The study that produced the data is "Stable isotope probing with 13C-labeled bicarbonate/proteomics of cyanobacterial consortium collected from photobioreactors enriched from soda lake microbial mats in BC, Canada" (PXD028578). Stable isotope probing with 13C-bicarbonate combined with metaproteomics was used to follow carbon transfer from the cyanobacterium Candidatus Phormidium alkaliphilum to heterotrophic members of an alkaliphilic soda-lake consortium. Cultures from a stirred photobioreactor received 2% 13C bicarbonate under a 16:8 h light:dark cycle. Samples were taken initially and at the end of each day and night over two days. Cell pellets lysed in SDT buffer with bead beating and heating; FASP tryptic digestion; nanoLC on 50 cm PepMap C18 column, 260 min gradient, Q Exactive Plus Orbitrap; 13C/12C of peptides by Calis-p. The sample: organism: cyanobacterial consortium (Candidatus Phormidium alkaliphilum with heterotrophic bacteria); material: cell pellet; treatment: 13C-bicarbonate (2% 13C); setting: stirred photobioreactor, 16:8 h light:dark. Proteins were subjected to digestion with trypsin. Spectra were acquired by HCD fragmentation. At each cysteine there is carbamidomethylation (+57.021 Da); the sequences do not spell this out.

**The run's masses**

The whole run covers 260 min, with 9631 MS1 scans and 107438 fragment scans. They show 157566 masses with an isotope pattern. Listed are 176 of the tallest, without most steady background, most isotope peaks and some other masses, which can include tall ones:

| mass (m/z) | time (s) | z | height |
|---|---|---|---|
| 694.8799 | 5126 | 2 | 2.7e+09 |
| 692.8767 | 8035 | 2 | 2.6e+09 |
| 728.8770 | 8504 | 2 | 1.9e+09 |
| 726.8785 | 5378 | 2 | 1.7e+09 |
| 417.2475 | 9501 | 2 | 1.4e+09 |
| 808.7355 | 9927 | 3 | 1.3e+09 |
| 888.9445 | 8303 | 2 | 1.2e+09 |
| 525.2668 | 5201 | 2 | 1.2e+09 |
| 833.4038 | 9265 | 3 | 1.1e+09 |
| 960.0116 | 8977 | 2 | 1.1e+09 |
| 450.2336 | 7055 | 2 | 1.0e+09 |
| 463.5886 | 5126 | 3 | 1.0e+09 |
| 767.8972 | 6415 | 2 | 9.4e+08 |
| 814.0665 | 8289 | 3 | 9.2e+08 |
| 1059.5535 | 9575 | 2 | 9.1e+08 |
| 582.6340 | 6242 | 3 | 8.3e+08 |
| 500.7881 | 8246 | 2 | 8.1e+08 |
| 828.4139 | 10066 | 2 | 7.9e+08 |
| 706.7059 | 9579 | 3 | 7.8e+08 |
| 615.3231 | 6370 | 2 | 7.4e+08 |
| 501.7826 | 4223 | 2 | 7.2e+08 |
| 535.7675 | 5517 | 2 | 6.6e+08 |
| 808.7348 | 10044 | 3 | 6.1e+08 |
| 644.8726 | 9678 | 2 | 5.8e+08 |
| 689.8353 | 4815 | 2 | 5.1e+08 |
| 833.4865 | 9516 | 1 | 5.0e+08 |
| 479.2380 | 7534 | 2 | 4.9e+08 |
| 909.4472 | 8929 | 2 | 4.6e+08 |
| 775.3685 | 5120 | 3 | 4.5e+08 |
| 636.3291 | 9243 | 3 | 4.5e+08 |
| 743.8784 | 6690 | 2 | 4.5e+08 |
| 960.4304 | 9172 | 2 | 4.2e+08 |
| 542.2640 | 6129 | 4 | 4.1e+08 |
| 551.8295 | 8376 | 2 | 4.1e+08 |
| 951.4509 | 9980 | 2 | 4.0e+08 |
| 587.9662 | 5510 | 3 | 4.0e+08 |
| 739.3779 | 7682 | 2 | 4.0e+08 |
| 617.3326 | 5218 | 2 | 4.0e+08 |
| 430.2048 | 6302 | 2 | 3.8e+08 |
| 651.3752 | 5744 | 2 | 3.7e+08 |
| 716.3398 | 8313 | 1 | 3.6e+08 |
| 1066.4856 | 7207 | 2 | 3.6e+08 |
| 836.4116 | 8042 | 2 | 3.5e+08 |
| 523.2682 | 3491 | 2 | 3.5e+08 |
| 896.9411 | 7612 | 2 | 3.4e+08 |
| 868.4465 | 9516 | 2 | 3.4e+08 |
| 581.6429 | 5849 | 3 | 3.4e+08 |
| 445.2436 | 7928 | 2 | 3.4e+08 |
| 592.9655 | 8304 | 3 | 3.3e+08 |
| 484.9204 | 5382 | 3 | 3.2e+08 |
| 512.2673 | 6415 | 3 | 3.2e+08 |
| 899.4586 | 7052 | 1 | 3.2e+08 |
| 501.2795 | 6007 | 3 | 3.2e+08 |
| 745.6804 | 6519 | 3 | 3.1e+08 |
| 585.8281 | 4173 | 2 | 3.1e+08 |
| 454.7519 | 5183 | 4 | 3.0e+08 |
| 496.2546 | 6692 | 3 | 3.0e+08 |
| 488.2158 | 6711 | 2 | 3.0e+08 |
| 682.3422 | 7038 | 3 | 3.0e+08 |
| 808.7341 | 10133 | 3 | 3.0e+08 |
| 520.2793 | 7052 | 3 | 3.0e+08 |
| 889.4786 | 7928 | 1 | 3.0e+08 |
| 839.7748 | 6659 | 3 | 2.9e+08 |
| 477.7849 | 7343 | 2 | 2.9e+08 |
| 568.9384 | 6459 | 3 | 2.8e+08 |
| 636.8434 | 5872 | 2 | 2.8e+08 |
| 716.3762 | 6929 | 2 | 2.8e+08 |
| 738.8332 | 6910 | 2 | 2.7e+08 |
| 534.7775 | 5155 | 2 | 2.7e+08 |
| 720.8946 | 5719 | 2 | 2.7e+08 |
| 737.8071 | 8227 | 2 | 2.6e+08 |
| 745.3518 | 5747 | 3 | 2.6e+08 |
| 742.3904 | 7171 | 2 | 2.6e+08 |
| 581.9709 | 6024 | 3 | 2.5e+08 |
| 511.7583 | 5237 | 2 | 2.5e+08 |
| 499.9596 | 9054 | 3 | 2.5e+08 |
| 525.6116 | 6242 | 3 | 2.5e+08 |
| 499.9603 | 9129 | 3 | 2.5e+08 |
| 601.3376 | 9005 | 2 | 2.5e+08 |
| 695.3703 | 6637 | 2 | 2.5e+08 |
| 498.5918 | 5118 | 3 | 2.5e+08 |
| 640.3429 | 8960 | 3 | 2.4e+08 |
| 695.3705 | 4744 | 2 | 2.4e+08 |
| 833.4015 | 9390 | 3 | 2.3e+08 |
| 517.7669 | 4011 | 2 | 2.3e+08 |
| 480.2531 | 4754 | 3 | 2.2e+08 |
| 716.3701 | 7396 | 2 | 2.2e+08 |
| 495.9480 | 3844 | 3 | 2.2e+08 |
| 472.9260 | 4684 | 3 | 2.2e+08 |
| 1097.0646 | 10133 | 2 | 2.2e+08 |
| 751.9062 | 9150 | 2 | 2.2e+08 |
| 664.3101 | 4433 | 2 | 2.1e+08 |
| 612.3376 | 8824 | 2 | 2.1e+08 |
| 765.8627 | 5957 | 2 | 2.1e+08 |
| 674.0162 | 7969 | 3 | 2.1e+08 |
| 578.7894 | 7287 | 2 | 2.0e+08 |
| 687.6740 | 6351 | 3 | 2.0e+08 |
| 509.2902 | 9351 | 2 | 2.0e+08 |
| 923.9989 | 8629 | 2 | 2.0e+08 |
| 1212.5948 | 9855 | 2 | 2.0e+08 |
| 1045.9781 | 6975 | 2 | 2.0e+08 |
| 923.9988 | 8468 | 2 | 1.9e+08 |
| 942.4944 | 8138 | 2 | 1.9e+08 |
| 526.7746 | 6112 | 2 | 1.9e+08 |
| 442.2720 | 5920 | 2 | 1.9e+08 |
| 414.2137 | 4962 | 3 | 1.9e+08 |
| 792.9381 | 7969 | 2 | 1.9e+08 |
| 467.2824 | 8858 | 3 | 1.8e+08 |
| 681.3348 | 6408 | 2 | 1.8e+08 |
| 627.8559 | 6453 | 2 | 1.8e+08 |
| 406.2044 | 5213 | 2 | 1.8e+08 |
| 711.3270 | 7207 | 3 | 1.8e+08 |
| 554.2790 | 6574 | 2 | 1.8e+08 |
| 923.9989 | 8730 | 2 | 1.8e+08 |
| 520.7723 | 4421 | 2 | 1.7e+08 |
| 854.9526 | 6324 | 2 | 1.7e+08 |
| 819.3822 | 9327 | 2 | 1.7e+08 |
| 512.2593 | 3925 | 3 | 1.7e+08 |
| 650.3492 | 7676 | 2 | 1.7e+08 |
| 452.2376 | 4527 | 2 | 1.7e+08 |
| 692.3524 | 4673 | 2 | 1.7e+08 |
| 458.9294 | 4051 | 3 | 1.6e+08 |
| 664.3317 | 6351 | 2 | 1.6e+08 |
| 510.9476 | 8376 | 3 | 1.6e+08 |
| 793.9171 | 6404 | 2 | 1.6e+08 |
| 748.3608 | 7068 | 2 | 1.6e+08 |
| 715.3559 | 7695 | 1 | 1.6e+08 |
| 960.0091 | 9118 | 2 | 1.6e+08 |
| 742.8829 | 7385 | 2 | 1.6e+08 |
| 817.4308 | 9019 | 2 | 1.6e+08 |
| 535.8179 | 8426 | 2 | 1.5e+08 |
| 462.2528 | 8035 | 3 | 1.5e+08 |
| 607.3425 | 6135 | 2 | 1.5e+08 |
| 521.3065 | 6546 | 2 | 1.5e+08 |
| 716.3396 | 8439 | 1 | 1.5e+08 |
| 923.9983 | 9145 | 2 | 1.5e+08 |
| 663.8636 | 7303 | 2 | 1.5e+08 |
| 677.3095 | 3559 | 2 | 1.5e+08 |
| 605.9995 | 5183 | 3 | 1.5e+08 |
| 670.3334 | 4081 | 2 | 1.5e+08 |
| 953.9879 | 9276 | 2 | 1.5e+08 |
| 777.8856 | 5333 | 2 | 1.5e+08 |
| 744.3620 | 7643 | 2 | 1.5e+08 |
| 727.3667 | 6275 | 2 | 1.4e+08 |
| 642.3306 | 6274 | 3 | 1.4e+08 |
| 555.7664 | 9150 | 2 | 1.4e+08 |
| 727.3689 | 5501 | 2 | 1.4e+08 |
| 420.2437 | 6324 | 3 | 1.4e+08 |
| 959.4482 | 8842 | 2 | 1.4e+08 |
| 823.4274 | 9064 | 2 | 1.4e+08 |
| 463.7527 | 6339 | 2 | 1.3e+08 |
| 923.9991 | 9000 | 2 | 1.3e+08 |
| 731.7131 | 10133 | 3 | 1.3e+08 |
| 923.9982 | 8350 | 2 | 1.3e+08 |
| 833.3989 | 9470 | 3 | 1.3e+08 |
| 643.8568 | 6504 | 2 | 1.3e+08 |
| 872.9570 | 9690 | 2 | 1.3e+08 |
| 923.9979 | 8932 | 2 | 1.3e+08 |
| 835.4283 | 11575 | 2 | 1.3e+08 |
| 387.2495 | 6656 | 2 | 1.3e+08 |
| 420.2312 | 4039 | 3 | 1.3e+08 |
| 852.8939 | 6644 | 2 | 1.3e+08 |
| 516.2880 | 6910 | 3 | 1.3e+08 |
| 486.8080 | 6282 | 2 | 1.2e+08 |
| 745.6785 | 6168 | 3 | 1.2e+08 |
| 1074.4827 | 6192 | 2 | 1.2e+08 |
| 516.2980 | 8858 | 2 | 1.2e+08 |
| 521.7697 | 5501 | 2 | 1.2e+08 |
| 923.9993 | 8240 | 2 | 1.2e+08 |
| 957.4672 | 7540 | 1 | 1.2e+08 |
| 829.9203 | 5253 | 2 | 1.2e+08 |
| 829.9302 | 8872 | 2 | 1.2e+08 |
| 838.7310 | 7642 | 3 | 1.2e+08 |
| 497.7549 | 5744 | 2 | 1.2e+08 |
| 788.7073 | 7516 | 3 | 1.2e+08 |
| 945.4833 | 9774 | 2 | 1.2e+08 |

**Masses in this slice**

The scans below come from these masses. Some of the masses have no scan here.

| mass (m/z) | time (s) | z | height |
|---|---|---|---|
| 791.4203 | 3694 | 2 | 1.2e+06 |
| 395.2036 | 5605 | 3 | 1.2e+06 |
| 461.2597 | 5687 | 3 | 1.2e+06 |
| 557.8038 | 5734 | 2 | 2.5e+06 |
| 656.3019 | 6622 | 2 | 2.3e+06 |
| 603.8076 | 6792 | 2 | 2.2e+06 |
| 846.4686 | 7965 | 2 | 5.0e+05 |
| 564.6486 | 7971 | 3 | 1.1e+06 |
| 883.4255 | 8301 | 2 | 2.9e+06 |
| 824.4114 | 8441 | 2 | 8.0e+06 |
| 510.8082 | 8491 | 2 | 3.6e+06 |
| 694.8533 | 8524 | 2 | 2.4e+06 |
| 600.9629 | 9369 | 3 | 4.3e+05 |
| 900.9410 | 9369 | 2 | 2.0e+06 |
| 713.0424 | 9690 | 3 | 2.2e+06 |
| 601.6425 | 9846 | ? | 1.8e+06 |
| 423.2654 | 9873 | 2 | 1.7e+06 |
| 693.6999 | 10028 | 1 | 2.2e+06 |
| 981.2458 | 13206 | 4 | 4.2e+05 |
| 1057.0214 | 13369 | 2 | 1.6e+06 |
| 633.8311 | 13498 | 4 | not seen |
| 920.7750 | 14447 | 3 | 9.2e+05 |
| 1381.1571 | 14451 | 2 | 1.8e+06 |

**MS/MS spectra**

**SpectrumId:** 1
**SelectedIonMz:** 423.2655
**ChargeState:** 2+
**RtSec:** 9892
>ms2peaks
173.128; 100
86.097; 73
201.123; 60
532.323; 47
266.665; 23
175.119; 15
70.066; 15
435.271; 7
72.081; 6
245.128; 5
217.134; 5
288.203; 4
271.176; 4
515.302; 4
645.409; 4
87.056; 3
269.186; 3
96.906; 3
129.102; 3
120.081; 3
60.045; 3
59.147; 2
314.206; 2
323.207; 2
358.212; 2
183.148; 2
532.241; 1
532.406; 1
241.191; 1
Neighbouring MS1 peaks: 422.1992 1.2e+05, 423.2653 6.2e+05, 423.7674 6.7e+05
Proposed peptide: SLIPFLR (confidence 0.99)
Marked peaks:
60.045 → a1
70.066 → imm. P
86.097 → imm. L/I
120.081 → imm. F
173.128 → a2
175.119 → y1
201.123 → b2
217.134 → PF-CO internal
245.128 → PF internal
266.665 → y4²⁺
271.176 → y2-NH3
288.203 → y2
314.206 → b3
323.207 → y5²⁺
358.212 → IPF internal
435.271 → y3
515.302 → y4-NH3
532.323 → y4
645.409 → y5

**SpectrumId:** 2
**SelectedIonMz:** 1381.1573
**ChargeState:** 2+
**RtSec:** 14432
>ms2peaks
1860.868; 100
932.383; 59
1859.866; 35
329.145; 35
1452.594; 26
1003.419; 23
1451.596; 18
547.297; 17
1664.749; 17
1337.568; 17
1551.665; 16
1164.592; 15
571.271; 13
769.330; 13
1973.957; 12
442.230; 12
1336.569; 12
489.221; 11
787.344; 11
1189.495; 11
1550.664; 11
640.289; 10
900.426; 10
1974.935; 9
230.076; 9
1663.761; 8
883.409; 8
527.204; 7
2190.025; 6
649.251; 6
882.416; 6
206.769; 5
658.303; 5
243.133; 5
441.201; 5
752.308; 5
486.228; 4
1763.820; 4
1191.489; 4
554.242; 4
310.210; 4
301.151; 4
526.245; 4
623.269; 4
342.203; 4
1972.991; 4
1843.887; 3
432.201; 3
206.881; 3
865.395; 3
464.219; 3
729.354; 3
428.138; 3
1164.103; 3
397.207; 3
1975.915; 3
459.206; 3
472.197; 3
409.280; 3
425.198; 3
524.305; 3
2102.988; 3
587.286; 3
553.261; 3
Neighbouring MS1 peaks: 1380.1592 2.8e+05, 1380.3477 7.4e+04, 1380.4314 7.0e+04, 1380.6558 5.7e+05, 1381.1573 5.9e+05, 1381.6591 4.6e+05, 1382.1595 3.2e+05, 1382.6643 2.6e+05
Proposed peptide: NDVLESELPVLVDFWAPWCGPCR as its M+2 isotope (confidence 0.99)
Marked peaks:
230.076 → b2
243.133 → LE internal
301.151 → a3
310.210 → LPV internal
329.145 → b3
342.203 → VLE internal
409.280 → PVLV internal
425.198 → b4-NH3
432.201 → y3
442.230 → b4
459.206 → LESE internal
472.197 → y4-NH3
489.221 → y4
524.305 → PVLVD internal
553.261 → b5-H2O
554.242 → b5-NH3
571.271 → b5
640.289 → b6-H2O
649.251 → y5
658.303 → b6
769.330 → b7-H2O
787.344 → b7
882.416 → b8-H2O
883.409 → b8-NH3
900.426 → b8
932.383 → y7
1003.419 → y8
1189.495 → y9
1336.569 → y10
1337.568 → y10+i
1451.596 → y11
1452.594 → y11+i
1550.664 → y12
1551.665 → y12+i
1663.761 → y13
1859.866 → y15
1860.868 → y15+i

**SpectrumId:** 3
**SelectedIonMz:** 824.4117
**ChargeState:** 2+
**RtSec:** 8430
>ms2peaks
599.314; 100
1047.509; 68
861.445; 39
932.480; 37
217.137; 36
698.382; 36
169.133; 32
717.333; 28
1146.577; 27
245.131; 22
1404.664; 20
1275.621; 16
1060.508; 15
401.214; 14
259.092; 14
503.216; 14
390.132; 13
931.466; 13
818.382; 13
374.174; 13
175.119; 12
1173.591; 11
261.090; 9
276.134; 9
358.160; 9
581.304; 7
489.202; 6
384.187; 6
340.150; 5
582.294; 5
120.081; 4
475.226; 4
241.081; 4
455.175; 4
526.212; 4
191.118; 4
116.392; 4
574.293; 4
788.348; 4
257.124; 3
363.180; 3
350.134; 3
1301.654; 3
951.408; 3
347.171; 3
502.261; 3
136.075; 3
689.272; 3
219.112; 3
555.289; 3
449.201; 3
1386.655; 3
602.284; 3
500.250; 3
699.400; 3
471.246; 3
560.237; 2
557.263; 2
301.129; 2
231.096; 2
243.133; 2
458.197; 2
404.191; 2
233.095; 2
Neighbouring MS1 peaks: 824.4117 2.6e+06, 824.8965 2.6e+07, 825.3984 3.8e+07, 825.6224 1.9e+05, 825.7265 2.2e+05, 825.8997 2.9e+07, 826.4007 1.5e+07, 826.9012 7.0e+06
Proposed peptide: AFGAQLELTPGAEGMR (confidence 0.99)
Marked peaks:
120.081 → imm. F
175.119 → y1
191.118 → a2
219.112 → b2
276.134 → b3
347.171 → b4
363.180 → y3
475.226 → b5
717.333 → y7
818.382 → y8
931.466 → y9
1060.508 → y10
1173.591 → y11
1301.654 → y12

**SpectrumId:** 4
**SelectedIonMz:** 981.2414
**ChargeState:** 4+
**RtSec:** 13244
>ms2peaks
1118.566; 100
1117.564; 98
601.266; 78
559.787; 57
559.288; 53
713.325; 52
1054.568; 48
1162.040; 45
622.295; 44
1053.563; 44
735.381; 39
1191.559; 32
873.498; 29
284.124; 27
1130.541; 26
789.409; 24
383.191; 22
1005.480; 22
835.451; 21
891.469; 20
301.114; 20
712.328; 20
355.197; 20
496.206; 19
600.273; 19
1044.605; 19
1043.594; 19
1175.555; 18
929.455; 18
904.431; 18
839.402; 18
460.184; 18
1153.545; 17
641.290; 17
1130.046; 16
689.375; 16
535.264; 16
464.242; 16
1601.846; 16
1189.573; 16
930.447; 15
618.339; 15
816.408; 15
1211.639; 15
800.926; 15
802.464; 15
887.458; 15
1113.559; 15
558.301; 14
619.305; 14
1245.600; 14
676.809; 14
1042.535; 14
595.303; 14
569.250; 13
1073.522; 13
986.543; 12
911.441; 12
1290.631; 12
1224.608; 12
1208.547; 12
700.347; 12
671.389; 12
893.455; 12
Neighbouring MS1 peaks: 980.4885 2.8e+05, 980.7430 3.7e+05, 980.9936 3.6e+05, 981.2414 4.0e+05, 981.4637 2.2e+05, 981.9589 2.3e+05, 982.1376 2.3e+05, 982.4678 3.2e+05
Proposed peptide: no confident match

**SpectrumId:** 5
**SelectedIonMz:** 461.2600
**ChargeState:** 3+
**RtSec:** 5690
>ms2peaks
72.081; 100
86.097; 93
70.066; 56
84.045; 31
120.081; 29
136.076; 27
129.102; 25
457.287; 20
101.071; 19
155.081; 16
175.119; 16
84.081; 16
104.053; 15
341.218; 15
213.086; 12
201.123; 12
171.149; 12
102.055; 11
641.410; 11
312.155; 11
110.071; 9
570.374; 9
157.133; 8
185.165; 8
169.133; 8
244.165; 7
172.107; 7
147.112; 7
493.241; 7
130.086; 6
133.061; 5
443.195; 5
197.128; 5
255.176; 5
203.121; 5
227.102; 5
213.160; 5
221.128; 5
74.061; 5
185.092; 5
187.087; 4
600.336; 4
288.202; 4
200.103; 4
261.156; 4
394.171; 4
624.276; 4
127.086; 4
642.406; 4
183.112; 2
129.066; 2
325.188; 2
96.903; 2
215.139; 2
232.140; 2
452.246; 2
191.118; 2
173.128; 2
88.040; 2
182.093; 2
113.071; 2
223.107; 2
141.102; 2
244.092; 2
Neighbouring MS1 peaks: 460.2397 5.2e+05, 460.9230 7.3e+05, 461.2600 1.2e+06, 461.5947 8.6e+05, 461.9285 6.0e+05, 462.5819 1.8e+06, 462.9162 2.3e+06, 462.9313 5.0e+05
Proposed peptide: QAPDVMVAIGRPK (confidence 0.99)
Marked peaks:
70.066 → imm. P
72.081 → imm. V
74.061 → y1²⁺
84.045 → imm. Q-NH3
84.081 → imm. K-NH3
86.097 → imm. L/I
88.040 → imm. D
101.071 → a1
104.053 → imm. M
129.102 → y1-H2O
130.086 → y1-NH3
147.112 → y1
172.107 → a2
182.093 → b2-H2O
185.092 → PD-CO internal
200.103 → b2
213.086 → PD internal
244.165 → y2
312.155 → PDV internal
341.218 → VAIG internal
394.171 → b4-H2O
443.195 → PDVM internal
457.287 → y4
493.241 → b5-H2O
570.374 → y5
624.276 → b6-H2O
641.410 → y6

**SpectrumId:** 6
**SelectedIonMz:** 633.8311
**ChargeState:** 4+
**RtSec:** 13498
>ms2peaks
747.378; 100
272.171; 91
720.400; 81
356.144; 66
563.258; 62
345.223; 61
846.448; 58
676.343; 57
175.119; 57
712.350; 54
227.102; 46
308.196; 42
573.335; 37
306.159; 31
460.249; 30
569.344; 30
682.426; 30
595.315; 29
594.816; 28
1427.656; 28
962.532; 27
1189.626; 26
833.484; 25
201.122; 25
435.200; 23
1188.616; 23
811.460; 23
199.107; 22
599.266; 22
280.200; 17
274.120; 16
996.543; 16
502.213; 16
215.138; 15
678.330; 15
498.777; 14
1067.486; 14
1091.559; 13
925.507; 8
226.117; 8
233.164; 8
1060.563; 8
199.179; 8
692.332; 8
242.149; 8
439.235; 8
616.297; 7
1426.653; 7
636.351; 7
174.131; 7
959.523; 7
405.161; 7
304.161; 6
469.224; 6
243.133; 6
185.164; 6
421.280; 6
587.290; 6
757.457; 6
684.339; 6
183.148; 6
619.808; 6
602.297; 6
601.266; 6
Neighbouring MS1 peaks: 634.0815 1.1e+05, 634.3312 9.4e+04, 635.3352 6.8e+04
Proposed peptide: GLREIIENACSSAATIVAIQEMR (confidence 0.99)
Marked peaks:
175.119 → y1
306.159 → y2
435.200 → y3
439.235 → b4-NH3
498.777 → b9²⁺
563.258 → y4
569.344 → b5
636.351 → y12-H2O²⁺
676.343 → y5
682.426 → b6
692.332 → b13-H2O²⁺
747.378 → y6
811.460 → b7
846.448 → y7
925.507 → b8
959.523 → y8
996.543 → b9
1060.563 → y9

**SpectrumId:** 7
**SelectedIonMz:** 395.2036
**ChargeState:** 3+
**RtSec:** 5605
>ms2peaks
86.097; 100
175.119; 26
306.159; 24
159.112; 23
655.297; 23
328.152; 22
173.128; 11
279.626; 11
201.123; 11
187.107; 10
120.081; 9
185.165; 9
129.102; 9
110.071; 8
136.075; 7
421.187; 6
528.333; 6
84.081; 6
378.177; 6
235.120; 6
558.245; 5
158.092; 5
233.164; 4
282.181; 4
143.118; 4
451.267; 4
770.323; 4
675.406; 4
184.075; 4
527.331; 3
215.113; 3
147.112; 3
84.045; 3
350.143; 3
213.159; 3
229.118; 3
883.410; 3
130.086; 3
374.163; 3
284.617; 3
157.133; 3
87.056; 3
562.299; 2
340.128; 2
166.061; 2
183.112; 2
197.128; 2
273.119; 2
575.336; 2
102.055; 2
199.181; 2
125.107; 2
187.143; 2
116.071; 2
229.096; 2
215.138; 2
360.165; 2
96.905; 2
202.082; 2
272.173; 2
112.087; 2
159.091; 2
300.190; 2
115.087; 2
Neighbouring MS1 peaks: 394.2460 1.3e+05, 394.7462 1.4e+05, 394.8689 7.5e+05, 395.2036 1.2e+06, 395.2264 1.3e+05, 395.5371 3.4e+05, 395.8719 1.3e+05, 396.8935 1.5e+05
Proposed peptide: LSVLDPHDMR as its M+1 isotope (confidence 0.99)
Marked peaks:
86.097 → imm. L/I
110.071 → imm. H
112.087 → imm. R-NH3
158.092 → y1-NH3
159.112 → SV-CO internal
173.128 → a2
175.119 → y1
183.112 → b2-H2O
185.165 → VL-CO internal
187.107 → SV internal
201.123 → b2
213.159 → VL internal
229.118 → LD internal
235.120 → PH internal
279.626 → y4²⁺
282.181 → b3-H2O
300.190 → b3
306.159 → y2
328.152 → y5²⁺
350.143 → DPH internal
421.187 → y3
558.245 → y4
655.297 → y5
770.323 → y6
883.410 → y7

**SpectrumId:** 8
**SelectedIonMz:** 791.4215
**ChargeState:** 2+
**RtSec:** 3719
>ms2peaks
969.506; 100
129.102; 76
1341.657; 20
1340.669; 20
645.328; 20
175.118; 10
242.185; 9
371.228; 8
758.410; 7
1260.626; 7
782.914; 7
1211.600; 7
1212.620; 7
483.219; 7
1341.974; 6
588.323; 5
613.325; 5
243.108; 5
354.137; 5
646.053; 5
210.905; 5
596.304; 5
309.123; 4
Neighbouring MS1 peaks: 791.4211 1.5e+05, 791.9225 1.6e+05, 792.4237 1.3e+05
Proposed peptide: none found

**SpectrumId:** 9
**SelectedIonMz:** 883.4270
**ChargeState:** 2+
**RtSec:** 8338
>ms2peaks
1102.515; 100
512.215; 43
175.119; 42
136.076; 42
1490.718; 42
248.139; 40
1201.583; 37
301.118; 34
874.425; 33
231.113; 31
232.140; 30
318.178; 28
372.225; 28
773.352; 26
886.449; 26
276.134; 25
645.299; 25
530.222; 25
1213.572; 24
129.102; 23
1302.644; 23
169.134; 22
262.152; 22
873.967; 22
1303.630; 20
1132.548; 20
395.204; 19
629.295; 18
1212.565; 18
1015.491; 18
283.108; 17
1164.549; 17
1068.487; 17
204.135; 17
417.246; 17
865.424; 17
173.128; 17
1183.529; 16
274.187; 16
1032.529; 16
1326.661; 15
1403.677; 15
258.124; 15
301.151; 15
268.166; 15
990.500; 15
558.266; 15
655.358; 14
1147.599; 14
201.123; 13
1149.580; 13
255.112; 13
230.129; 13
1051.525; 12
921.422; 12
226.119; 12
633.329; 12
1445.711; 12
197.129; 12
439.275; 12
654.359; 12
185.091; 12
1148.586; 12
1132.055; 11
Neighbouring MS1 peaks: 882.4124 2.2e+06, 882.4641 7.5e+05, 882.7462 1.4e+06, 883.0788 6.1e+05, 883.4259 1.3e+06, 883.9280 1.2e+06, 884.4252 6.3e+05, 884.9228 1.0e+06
Proposed peptide: QFSTTVSELQSYYGR (confidence 0.99)
Marked peaks:
136.076 → imm. Y
173.128 → TV-CO internal
175.119 → y1
201.123 → TV internal
232.140 → y2
248.139 → a2
258.124 → b2-H2O
276.134 → b2
395.204 → y3
558.266 → y4
645.299 → y5
773.352 → y6
874.425 → prec-H2O²⁺
886.449 → y7
1015.491 → y8
1102.515 → y9
1201.583 → y10
1302.644 → y11
1403.677 → y12
1490.718 → y13

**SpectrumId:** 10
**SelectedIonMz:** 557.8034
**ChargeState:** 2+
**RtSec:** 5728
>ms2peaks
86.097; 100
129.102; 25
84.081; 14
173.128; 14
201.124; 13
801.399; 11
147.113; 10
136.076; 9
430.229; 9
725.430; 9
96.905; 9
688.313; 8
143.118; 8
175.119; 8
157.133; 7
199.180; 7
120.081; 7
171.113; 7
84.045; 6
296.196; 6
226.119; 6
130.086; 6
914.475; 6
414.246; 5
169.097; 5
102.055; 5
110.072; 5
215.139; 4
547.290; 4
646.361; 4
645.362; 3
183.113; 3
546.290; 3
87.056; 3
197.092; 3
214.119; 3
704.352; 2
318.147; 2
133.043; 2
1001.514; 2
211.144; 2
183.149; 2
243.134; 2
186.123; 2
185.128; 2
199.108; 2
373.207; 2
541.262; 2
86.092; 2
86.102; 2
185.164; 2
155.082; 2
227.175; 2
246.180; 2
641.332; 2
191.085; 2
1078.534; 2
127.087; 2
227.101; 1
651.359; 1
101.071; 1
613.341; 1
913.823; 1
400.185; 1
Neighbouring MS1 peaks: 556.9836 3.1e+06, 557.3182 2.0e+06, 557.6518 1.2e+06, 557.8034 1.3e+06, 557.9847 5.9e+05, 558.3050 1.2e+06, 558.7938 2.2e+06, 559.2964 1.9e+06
Proposed peptide: LSIIEEGPEK (confidence 0.99)
Marked peaks:
84.045 → imm. E-H2O
84.081 → imm. K-NH3
86.097 → imm. L/I
102.055 → imm. E
127.087 → GP-CO internal
129.102 → y1-H2O
130.086 → y1-NH3
147.113 → y1
155.082 → GP internal
173.128 → a2
183.113 → b2-H2O
199.108 → PE-CO internal
199.180 → II-CO internal
201.124 → b2
215.139 → IE-CO internal
227.101 → PE internal
227.175 → II internal
243.134 → IE internal
296.196 → b3-H2O
373.207 → y3
430.229 → y4
541.262 → y5-H2O
688.313 → y6
801.399 → y7
914.475 → y8
1001.514 → y9

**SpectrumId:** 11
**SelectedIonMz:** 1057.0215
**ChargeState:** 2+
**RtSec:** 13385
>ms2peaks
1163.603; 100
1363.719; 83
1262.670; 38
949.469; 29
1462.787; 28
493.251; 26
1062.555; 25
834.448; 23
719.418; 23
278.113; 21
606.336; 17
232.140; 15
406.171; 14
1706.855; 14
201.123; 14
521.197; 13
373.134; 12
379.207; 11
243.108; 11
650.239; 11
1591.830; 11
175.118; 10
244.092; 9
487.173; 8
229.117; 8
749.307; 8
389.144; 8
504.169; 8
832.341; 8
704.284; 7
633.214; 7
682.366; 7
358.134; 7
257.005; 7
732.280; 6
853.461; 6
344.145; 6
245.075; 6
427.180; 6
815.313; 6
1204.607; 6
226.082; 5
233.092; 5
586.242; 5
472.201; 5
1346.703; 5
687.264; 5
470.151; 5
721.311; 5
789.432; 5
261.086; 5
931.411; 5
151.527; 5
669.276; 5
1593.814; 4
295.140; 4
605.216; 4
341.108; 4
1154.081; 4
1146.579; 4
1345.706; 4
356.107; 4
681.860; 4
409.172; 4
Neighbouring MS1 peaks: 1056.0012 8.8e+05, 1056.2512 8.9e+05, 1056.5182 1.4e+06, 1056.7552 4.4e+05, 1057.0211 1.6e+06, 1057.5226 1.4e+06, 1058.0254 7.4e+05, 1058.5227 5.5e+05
Proposed peptide: not identified

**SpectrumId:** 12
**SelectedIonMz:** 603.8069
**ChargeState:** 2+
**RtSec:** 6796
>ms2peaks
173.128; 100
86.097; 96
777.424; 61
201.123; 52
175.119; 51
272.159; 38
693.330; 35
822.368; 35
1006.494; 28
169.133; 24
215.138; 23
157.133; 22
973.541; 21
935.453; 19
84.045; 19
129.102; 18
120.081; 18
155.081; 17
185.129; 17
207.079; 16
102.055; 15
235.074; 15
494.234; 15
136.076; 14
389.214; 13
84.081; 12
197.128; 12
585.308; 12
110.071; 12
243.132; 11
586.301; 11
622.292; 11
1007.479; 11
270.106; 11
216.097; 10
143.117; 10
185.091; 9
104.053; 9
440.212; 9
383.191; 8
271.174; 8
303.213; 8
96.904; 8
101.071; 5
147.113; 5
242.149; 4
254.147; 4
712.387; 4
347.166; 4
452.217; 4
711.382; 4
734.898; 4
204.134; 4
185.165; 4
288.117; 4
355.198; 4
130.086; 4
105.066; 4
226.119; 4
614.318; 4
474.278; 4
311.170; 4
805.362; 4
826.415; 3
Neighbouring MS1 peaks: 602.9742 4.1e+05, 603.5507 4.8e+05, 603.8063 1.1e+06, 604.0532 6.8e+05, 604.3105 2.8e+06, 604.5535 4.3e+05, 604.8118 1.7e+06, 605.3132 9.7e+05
Proposed peptide: SIALEAQFGDR (confidence 0.99)
Marked peaks:
84.045 → imm. E-H2O
86.097 → imm. L/I
101.071 → imm. Q
102.055 → imm. E
120.081 → imm. F
157.133 → IA-CO internal
173.128 → a2
175.119 → y1
185.129 → IA internal
201.123 → b2
215.138 → LE-CO internal
243.132 → LE internal
254.147 → b3-H2O
272.159 → b3
347.166 → y3
494.234 → y4
622.292 → y5
693.330 → y6
822.368 → y7
935.453 → y8
1006.494 → y9

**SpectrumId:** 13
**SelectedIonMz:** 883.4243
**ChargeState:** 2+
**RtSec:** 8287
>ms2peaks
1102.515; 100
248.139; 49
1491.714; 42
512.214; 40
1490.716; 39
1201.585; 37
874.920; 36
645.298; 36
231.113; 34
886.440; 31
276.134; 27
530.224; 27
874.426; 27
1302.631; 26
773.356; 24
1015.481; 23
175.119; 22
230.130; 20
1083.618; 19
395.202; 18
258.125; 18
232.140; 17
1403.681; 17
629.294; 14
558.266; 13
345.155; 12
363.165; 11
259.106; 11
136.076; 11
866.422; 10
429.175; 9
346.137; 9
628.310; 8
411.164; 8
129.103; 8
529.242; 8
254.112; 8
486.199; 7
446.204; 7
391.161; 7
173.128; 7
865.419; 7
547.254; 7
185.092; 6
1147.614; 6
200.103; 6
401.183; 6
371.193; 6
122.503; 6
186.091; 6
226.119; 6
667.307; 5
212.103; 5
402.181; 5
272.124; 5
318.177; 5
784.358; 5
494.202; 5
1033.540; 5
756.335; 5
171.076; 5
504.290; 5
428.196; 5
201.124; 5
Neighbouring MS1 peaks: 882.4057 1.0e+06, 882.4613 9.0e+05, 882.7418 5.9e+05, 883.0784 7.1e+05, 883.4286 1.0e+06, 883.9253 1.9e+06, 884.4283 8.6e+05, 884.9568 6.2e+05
The same precursor as scan 9. Recurring here: that scan's y6, y7, y8, y9, y10, y11, y12 and y13.
Proposed peptide: QFSTTVSELQSYYGR (confidence 0.99)
Marked peaks:
136.076 → imm. Y
173.128 → TV-CO internal
175.119 → y1
201.124 → TV internal
232.140 → y2
248.139 → a2
258.125 → b2-H2O
259.106 → b2-NH3
276.134 → b2
345.155 → b3-H2O
346.137 → b3-NH3
363.165 → b3
371.193 → ELQ internal
395.202 → y3
446.204 → b4-H2O
547.254 → b5-H2O
558.266 → y4
645.298 → y5
756.335 → y6-NH3
773.356 → y6
886.440 → y7
1015.481 → y8
1102.515 → y9
1201.585 → y10
1302.631 → y11
1403.681 → y12
1490.716 → y13
1491.714 → y13+i

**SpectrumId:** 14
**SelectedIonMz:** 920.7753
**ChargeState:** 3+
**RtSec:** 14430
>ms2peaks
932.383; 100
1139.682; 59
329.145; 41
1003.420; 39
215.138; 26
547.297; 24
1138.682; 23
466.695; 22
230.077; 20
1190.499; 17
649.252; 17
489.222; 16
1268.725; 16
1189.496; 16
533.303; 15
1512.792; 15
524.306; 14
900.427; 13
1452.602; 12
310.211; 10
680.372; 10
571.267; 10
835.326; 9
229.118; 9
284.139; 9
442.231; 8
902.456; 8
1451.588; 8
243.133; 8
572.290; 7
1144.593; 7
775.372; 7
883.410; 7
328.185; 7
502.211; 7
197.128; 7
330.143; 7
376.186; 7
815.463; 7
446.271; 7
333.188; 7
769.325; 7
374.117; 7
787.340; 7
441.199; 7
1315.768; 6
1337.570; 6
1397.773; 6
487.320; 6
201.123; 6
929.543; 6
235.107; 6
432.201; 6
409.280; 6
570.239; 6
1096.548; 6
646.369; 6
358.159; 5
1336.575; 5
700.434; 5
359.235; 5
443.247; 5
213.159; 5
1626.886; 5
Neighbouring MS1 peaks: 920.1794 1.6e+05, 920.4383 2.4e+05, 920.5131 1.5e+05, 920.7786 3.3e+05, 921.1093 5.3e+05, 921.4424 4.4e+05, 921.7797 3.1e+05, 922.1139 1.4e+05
Proposed peptide: NDVLESELPVLVDFWAPWCGPCR as its M+1 isotope (confidence 0.99)
Marked peaks:
197.128 → PV internal
213.159 → VL internal
215.138 → LE-CO internal
230.077 → b2
243.133 → LE internal
284.139 → PW internal
310.211 → LPV internal
328.185 → DVL internal
329.145 → b3
409.280 → PVLV internal
432.201 → y3
442.231 → b4
466.695 → y7²⁺
489.222 → y4
502.211 → y8²⁺
524.306 → PVLVD internal
571.267 → b5
649.252 → y5
787.340 → b7
835.326 → y6
883.410 → b8-NH3
900.427 → b8
932.383 → y7
1003.420 → y8
1096.548 → b10
1189.496 → y9
1190.499 → y9+i
1336.575 → y10
1337.570 → y10+i
1451.588 → y11
1452.602 → y11+i

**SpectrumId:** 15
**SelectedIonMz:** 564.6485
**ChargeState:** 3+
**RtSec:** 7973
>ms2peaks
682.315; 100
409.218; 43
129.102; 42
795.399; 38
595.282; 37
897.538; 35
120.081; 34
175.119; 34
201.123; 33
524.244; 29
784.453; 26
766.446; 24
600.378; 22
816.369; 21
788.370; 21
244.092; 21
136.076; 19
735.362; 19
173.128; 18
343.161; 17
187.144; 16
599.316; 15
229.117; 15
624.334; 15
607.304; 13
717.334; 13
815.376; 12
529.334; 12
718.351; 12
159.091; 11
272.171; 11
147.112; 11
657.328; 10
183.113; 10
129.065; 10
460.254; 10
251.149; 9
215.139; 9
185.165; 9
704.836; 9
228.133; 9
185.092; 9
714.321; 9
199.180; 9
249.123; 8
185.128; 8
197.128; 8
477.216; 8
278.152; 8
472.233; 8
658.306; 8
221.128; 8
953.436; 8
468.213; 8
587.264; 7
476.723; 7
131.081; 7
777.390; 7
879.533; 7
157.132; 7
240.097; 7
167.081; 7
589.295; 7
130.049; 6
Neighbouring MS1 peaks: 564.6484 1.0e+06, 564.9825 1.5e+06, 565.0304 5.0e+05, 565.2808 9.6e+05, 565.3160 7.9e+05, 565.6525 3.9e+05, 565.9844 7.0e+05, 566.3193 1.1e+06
Proposed peptide: KSTVIAPSILSADFSR (confidence 0.99)
Marked peaks:
120.081 → imm. F
157.132 → IA-CO internal
167.081 → PS-H2O internal
173.128 → TV-CO internal
175.119 → y1
183.113 → TV-H2O internal
185.092 → PS internal
185.128 → IA internal
201.123 → TV internal
409.218 → y3
524.244 → y4
529.334 → b5
595.282 → y5
682.315 → y6
766.446 → b8-H2O
777.390 → y7-H2O
784.453 → b8
795.399 → y7
879.533 → b9-H2O
897.538 → b9

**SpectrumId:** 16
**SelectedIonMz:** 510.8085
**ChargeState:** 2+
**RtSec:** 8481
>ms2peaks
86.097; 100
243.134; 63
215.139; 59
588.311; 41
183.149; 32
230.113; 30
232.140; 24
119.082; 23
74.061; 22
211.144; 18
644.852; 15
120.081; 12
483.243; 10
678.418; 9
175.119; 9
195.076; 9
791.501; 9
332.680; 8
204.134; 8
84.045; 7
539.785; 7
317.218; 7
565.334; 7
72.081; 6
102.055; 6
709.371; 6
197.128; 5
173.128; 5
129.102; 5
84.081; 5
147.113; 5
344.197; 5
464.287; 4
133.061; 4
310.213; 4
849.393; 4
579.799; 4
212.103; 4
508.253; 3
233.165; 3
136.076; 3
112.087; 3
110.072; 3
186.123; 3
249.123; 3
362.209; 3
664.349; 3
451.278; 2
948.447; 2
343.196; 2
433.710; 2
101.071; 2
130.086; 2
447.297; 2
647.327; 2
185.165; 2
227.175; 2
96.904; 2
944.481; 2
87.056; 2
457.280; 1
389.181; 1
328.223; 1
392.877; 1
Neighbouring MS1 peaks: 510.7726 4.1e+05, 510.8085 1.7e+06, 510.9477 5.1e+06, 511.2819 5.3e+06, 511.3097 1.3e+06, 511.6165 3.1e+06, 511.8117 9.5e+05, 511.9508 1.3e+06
Proposed peptide: TQILTFLGK (confidence 0.99)
Marked peaks:
74.061 → a1
84.045 → imm. Q-NH3
84.081 → imm. K-NH3
86.097 → imm. L/I
101.071 → imm. Q
120.081 → imm. F
129.102 → y1-H2O
130.086 → y1-NH3
147.113 → y1
186.123 → y2-H2O
204.134 → y2
212.103 → b2-H2O
230.113 → b2
310.213 → ILT-H2O internal
317.218 → y3
328.223 → ILT internal
343.196 → b3
344.197 → LTF-H2O internal
362.209 → LTF internal
451.278 → y8-H2O²⁺
464.287 → y4
565.334 → y5
678.418 → y6
791.501 → y7

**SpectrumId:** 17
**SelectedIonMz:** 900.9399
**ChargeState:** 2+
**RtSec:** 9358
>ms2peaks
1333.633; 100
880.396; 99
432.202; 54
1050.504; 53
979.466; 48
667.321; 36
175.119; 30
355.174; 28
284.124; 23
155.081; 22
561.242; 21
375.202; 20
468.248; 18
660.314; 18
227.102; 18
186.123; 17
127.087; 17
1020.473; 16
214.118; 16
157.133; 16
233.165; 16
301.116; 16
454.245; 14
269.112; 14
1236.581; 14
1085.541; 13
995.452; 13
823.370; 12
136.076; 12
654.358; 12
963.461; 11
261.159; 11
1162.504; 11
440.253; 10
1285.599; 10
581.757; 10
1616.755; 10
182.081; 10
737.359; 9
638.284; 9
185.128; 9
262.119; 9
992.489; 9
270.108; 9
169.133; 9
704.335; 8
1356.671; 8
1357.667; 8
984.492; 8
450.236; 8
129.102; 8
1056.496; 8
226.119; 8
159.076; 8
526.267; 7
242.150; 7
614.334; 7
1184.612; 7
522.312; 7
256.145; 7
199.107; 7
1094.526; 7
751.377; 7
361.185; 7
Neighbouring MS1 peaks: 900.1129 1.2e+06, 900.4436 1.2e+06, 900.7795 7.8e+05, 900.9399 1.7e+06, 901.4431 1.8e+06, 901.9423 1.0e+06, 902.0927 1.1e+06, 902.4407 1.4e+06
Proposed peptide: AIGPEPWAVGYVEPCR (confidence 0.99)
Marked peaks:
127.087 → GP-CO internal
136.076 → imm. Y
155.081 → GP internal
157.133 → a2
175.119 → y1
185.128 → b2
199.107 → PE-CO internal
227.102 → PE internal
242.150 → b3
284.124 → GPE internal
355.174 → PWA internal
432.202 → y3
440.253 → a5
450.236 → b5-H2O
454.245 → PWAV internal
468.248 → b5
561.242 → y4
660.314 → y5
667.321 → y11²⁺
751.377 → b7
823.370 → y6
880.396 → y7
979.466 → y8
1050.504 → y9
1236.581 → y10
1333.633 → y11
1616.755 → y14

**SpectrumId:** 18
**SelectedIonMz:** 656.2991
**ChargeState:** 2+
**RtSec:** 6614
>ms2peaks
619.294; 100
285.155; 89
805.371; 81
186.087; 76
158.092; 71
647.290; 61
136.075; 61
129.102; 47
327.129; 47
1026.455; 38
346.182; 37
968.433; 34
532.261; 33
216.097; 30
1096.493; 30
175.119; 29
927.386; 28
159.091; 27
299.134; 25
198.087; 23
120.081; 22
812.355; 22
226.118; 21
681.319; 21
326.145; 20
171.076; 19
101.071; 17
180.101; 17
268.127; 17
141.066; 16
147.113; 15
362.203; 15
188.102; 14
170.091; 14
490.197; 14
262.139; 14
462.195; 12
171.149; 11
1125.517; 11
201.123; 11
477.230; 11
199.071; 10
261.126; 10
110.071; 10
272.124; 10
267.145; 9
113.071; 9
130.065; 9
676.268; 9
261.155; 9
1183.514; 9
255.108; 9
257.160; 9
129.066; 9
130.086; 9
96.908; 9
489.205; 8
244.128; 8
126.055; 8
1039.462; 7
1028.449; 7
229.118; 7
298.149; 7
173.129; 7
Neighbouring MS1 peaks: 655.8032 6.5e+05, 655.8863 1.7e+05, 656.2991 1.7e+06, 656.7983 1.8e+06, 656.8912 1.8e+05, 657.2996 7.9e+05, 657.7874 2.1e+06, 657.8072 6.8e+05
Proposed peptide: QSGAYWSWGNR (confidence 0.99)
Marked peaks:
101.071 → a1
129.066 → GA internal
136.075 → imm. Y
158.092 → y1-NH3
159.091 → imm. W
175.119 → y1
188.102 → a2
198.087 → b2-H2O
199.071 → b2-NH3
216.097 → b2
255.108 → b3-H2O
326.145 → b4-H2O
327.129 → b4-NH3
346.182 → y3
489.205 → b5-H2O
490.197 → b5-NH3
532.261 → y4
619.294 → y5
647.290 → prec-H2O²⁺
676.268 → b6-NH3
805.371 → y6
968.433 → y7
1039.462 → y8
1096.493 → y9
1183.514 → y10

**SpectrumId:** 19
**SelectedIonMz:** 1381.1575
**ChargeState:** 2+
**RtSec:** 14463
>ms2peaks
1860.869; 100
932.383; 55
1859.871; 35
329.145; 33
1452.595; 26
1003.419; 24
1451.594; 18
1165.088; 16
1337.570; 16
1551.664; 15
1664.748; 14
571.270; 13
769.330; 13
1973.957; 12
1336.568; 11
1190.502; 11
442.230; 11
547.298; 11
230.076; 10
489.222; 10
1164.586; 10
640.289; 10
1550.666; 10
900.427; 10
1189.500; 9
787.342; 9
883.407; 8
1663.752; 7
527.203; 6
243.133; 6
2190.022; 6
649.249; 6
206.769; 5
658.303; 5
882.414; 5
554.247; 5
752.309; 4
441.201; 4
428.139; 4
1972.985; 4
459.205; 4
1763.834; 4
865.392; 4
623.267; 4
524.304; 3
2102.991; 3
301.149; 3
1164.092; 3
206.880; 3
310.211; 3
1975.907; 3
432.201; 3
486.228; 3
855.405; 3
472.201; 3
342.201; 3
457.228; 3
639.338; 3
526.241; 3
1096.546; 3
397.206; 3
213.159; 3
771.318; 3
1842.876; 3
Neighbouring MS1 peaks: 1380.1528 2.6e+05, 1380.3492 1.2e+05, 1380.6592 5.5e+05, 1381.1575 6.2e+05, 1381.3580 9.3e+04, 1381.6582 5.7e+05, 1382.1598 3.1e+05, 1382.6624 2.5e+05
Proposed peptide: NDVLESELPVLVDFWAPWCGPCR as its M+2 isotope (confidence 0.99)
Marked peaks:
213.159 → VL internal
230.076 → b2
243.133 → LE internal
301.149 → a3
310.211 → LPV internal
329.145 → b3
342.201 → VLE internal
432.201 → y3
442.230 → b4
457.228 → DVLE internal
459.205 → LESE internal
489.222 → y4
524.304 → PVLVD internal
554.247 → b5-NH3
571.270 → b5
640.289 → b6-H2O
649.249 → y5
658.303 → b6
769.330 → b7-H2O
787.342 → b7
882.414 → b8-H2O
883.407 → b8-NH3
900.427 → b8
932.383 → y7
1003.419 → y8
1096.546 → b10
1189.500 → y9
1190.502 → y9+i
1336.568 → y10
1337.570 → y10+i
1451.594 → y11
1452.595 → y11+i
1550.666 → y12
1551.664 → y12+i
1663.752 → y13
1664.748 → y13+i
1859.871 → y15
1860.869 → y15+i

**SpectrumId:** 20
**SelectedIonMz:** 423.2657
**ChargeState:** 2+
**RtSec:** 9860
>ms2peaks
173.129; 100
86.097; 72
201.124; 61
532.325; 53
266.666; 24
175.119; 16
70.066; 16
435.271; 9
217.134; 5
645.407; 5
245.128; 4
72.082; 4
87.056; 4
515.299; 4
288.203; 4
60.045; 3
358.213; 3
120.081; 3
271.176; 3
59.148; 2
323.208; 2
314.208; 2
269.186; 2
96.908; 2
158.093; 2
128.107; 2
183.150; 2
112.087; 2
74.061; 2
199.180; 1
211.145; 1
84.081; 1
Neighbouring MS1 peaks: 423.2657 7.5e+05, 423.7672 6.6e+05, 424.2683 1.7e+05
Same precursor as scan 1. Recurring here: that scan's b3, y1, y2, y3, y4, y4²⁺, y5 and y5²⁺.
Proposed peptide: SLIPFLR (confidence 0.99)
Marked peaks:
60.045 → a1
70.066 → imm. P
86.097 → imm. L/I
112.087 → imm. R-NH3
120.081 → imm. F
158.093 → y1-NH3
173.129 → a2
175.119 → y1
183.150 → IP-CO internal
201.124 → b2
211.145 → IP internal
217.134 → PF-CO internal
245.128 → PF internal
266.666 → y4²⁺
271.176 → y2-NH3
288.203 → y2
314.208 → b3
323.208 → y5²⁺
358.213 → IPF internal
435.271 → y3
515.299 → y4-NH3
532.325 → y4
645.407 → y5

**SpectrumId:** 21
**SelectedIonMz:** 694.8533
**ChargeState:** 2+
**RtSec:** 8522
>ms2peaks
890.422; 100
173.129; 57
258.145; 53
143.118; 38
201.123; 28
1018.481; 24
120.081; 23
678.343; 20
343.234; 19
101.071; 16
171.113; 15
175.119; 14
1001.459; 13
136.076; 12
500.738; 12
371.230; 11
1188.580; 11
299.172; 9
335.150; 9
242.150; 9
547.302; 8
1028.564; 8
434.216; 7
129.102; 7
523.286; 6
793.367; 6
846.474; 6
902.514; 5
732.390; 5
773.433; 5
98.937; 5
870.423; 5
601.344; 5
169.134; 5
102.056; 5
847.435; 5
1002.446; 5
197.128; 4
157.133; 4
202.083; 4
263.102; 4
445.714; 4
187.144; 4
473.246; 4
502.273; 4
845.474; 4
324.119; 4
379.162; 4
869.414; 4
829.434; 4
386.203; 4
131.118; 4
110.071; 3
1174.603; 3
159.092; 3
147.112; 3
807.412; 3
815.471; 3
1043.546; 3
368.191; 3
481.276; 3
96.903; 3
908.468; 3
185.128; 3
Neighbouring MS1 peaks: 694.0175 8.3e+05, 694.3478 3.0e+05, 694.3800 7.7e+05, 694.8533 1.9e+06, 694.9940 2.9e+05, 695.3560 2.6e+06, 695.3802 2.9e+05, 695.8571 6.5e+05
Proposed peptide: SIGIQPDMLVCR (confidence 0.99)
Marked peaks:
101.071 → imm. Q
143.118 → IG-CO internal
171.113 → IG internal
173.129 → a2
175.119 → y1
201.123 → b2
242.150 → IQ internal
258.145 → b3
299.172 → GIQ internal
335.150 → y2
343.234 → a4
371.230 → b4
434.216 → y3
445.714 → y7²⁺
481.276 → b5-H2O
500.738 → y8-H2O²⁺
547.302 → y4
678.343 → y5
793.367 → y6
890.422 → y7
1001.459 → y8-NH3
1018.481 → y8
1188.580 → y10

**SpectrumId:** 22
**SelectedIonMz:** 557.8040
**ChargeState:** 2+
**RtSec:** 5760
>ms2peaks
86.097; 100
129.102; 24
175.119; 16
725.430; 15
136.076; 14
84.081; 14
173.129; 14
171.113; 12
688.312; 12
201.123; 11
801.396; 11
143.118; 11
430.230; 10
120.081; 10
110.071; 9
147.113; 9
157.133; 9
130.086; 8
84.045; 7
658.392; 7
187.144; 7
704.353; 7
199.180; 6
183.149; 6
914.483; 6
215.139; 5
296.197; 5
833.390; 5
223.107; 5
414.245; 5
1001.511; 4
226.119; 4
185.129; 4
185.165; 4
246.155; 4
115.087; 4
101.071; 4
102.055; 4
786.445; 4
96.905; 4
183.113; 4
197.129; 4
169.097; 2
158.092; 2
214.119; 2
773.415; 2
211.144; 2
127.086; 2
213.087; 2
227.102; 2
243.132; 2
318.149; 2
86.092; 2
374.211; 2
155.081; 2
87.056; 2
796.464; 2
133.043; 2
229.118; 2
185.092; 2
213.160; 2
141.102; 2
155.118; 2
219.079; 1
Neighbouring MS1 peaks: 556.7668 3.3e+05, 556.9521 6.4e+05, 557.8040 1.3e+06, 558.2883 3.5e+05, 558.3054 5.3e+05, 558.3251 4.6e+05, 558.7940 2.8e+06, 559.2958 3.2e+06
The same precursor as scan 10. Shared peaks include that scan's b2, y1, y4, y6, y7, y8 and y9.
Proposed peptide: LSIIEEGPEK (confidence 0.99)
Marked peaks:
84.045 → imm. E-H2O
84.081 → imm. K-NH3
86.097 → imm. L/I
102.055 → imm. E
127.086 → GP-CO internal
129.102 → y1-H2O
130.086 → y1-NH3
147.113 → y1
155.081 → GP internal
173.129 → a2
183.113 → b2-H2O
201.123 → b2
215.139 → IE-CO internal
227.102 → PE internal
243.132 → IE internal
296.197 → b3-H2O
430.230 → y4
688.312 → y6
801.396 → y7
914.483 → y8
1001.511 → y9

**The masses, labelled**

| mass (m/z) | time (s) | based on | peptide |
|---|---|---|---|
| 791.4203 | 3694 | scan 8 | unknown |
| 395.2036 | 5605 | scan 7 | LSVLDPHDMR as its M+1 isotope |
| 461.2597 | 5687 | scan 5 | QAPDVMVAIGRPK |
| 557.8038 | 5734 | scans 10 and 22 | LSIIEEGPEK |
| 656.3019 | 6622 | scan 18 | QSGAYWSWGNR |
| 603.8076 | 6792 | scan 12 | SIALEAQFGDR |
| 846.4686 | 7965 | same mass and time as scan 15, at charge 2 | KSTVIAPSILSADFSR |
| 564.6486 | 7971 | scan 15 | KSTVIAPSILSADFSR |
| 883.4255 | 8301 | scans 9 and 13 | QFSTTVSELQSYYGR |
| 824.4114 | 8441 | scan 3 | AFGAQLELTPGAEGMR |
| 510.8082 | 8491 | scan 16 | TQILTFLGK |
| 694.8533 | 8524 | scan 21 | SIGIQPDMLVCR |
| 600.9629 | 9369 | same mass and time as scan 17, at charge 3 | AIGPEPWAVGYVEPCR |
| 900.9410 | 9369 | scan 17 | AIGPEPWAVGYVEPCR |
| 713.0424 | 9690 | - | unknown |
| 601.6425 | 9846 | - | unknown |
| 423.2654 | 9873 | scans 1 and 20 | SLIPFLR |
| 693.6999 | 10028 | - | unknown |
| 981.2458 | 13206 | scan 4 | unknown |
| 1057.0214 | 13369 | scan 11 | unknown |
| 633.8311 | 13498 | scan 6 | GLREIIENACSSAATIVAIQEMR |
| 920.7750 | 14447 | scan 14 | NDVLESELPVLVDFWAPWCGPCR as its M+1 isotope |
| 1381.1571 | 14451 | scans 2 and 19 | NDVLESELPVLVDFWAPWCGPCR as its M+2 isotope |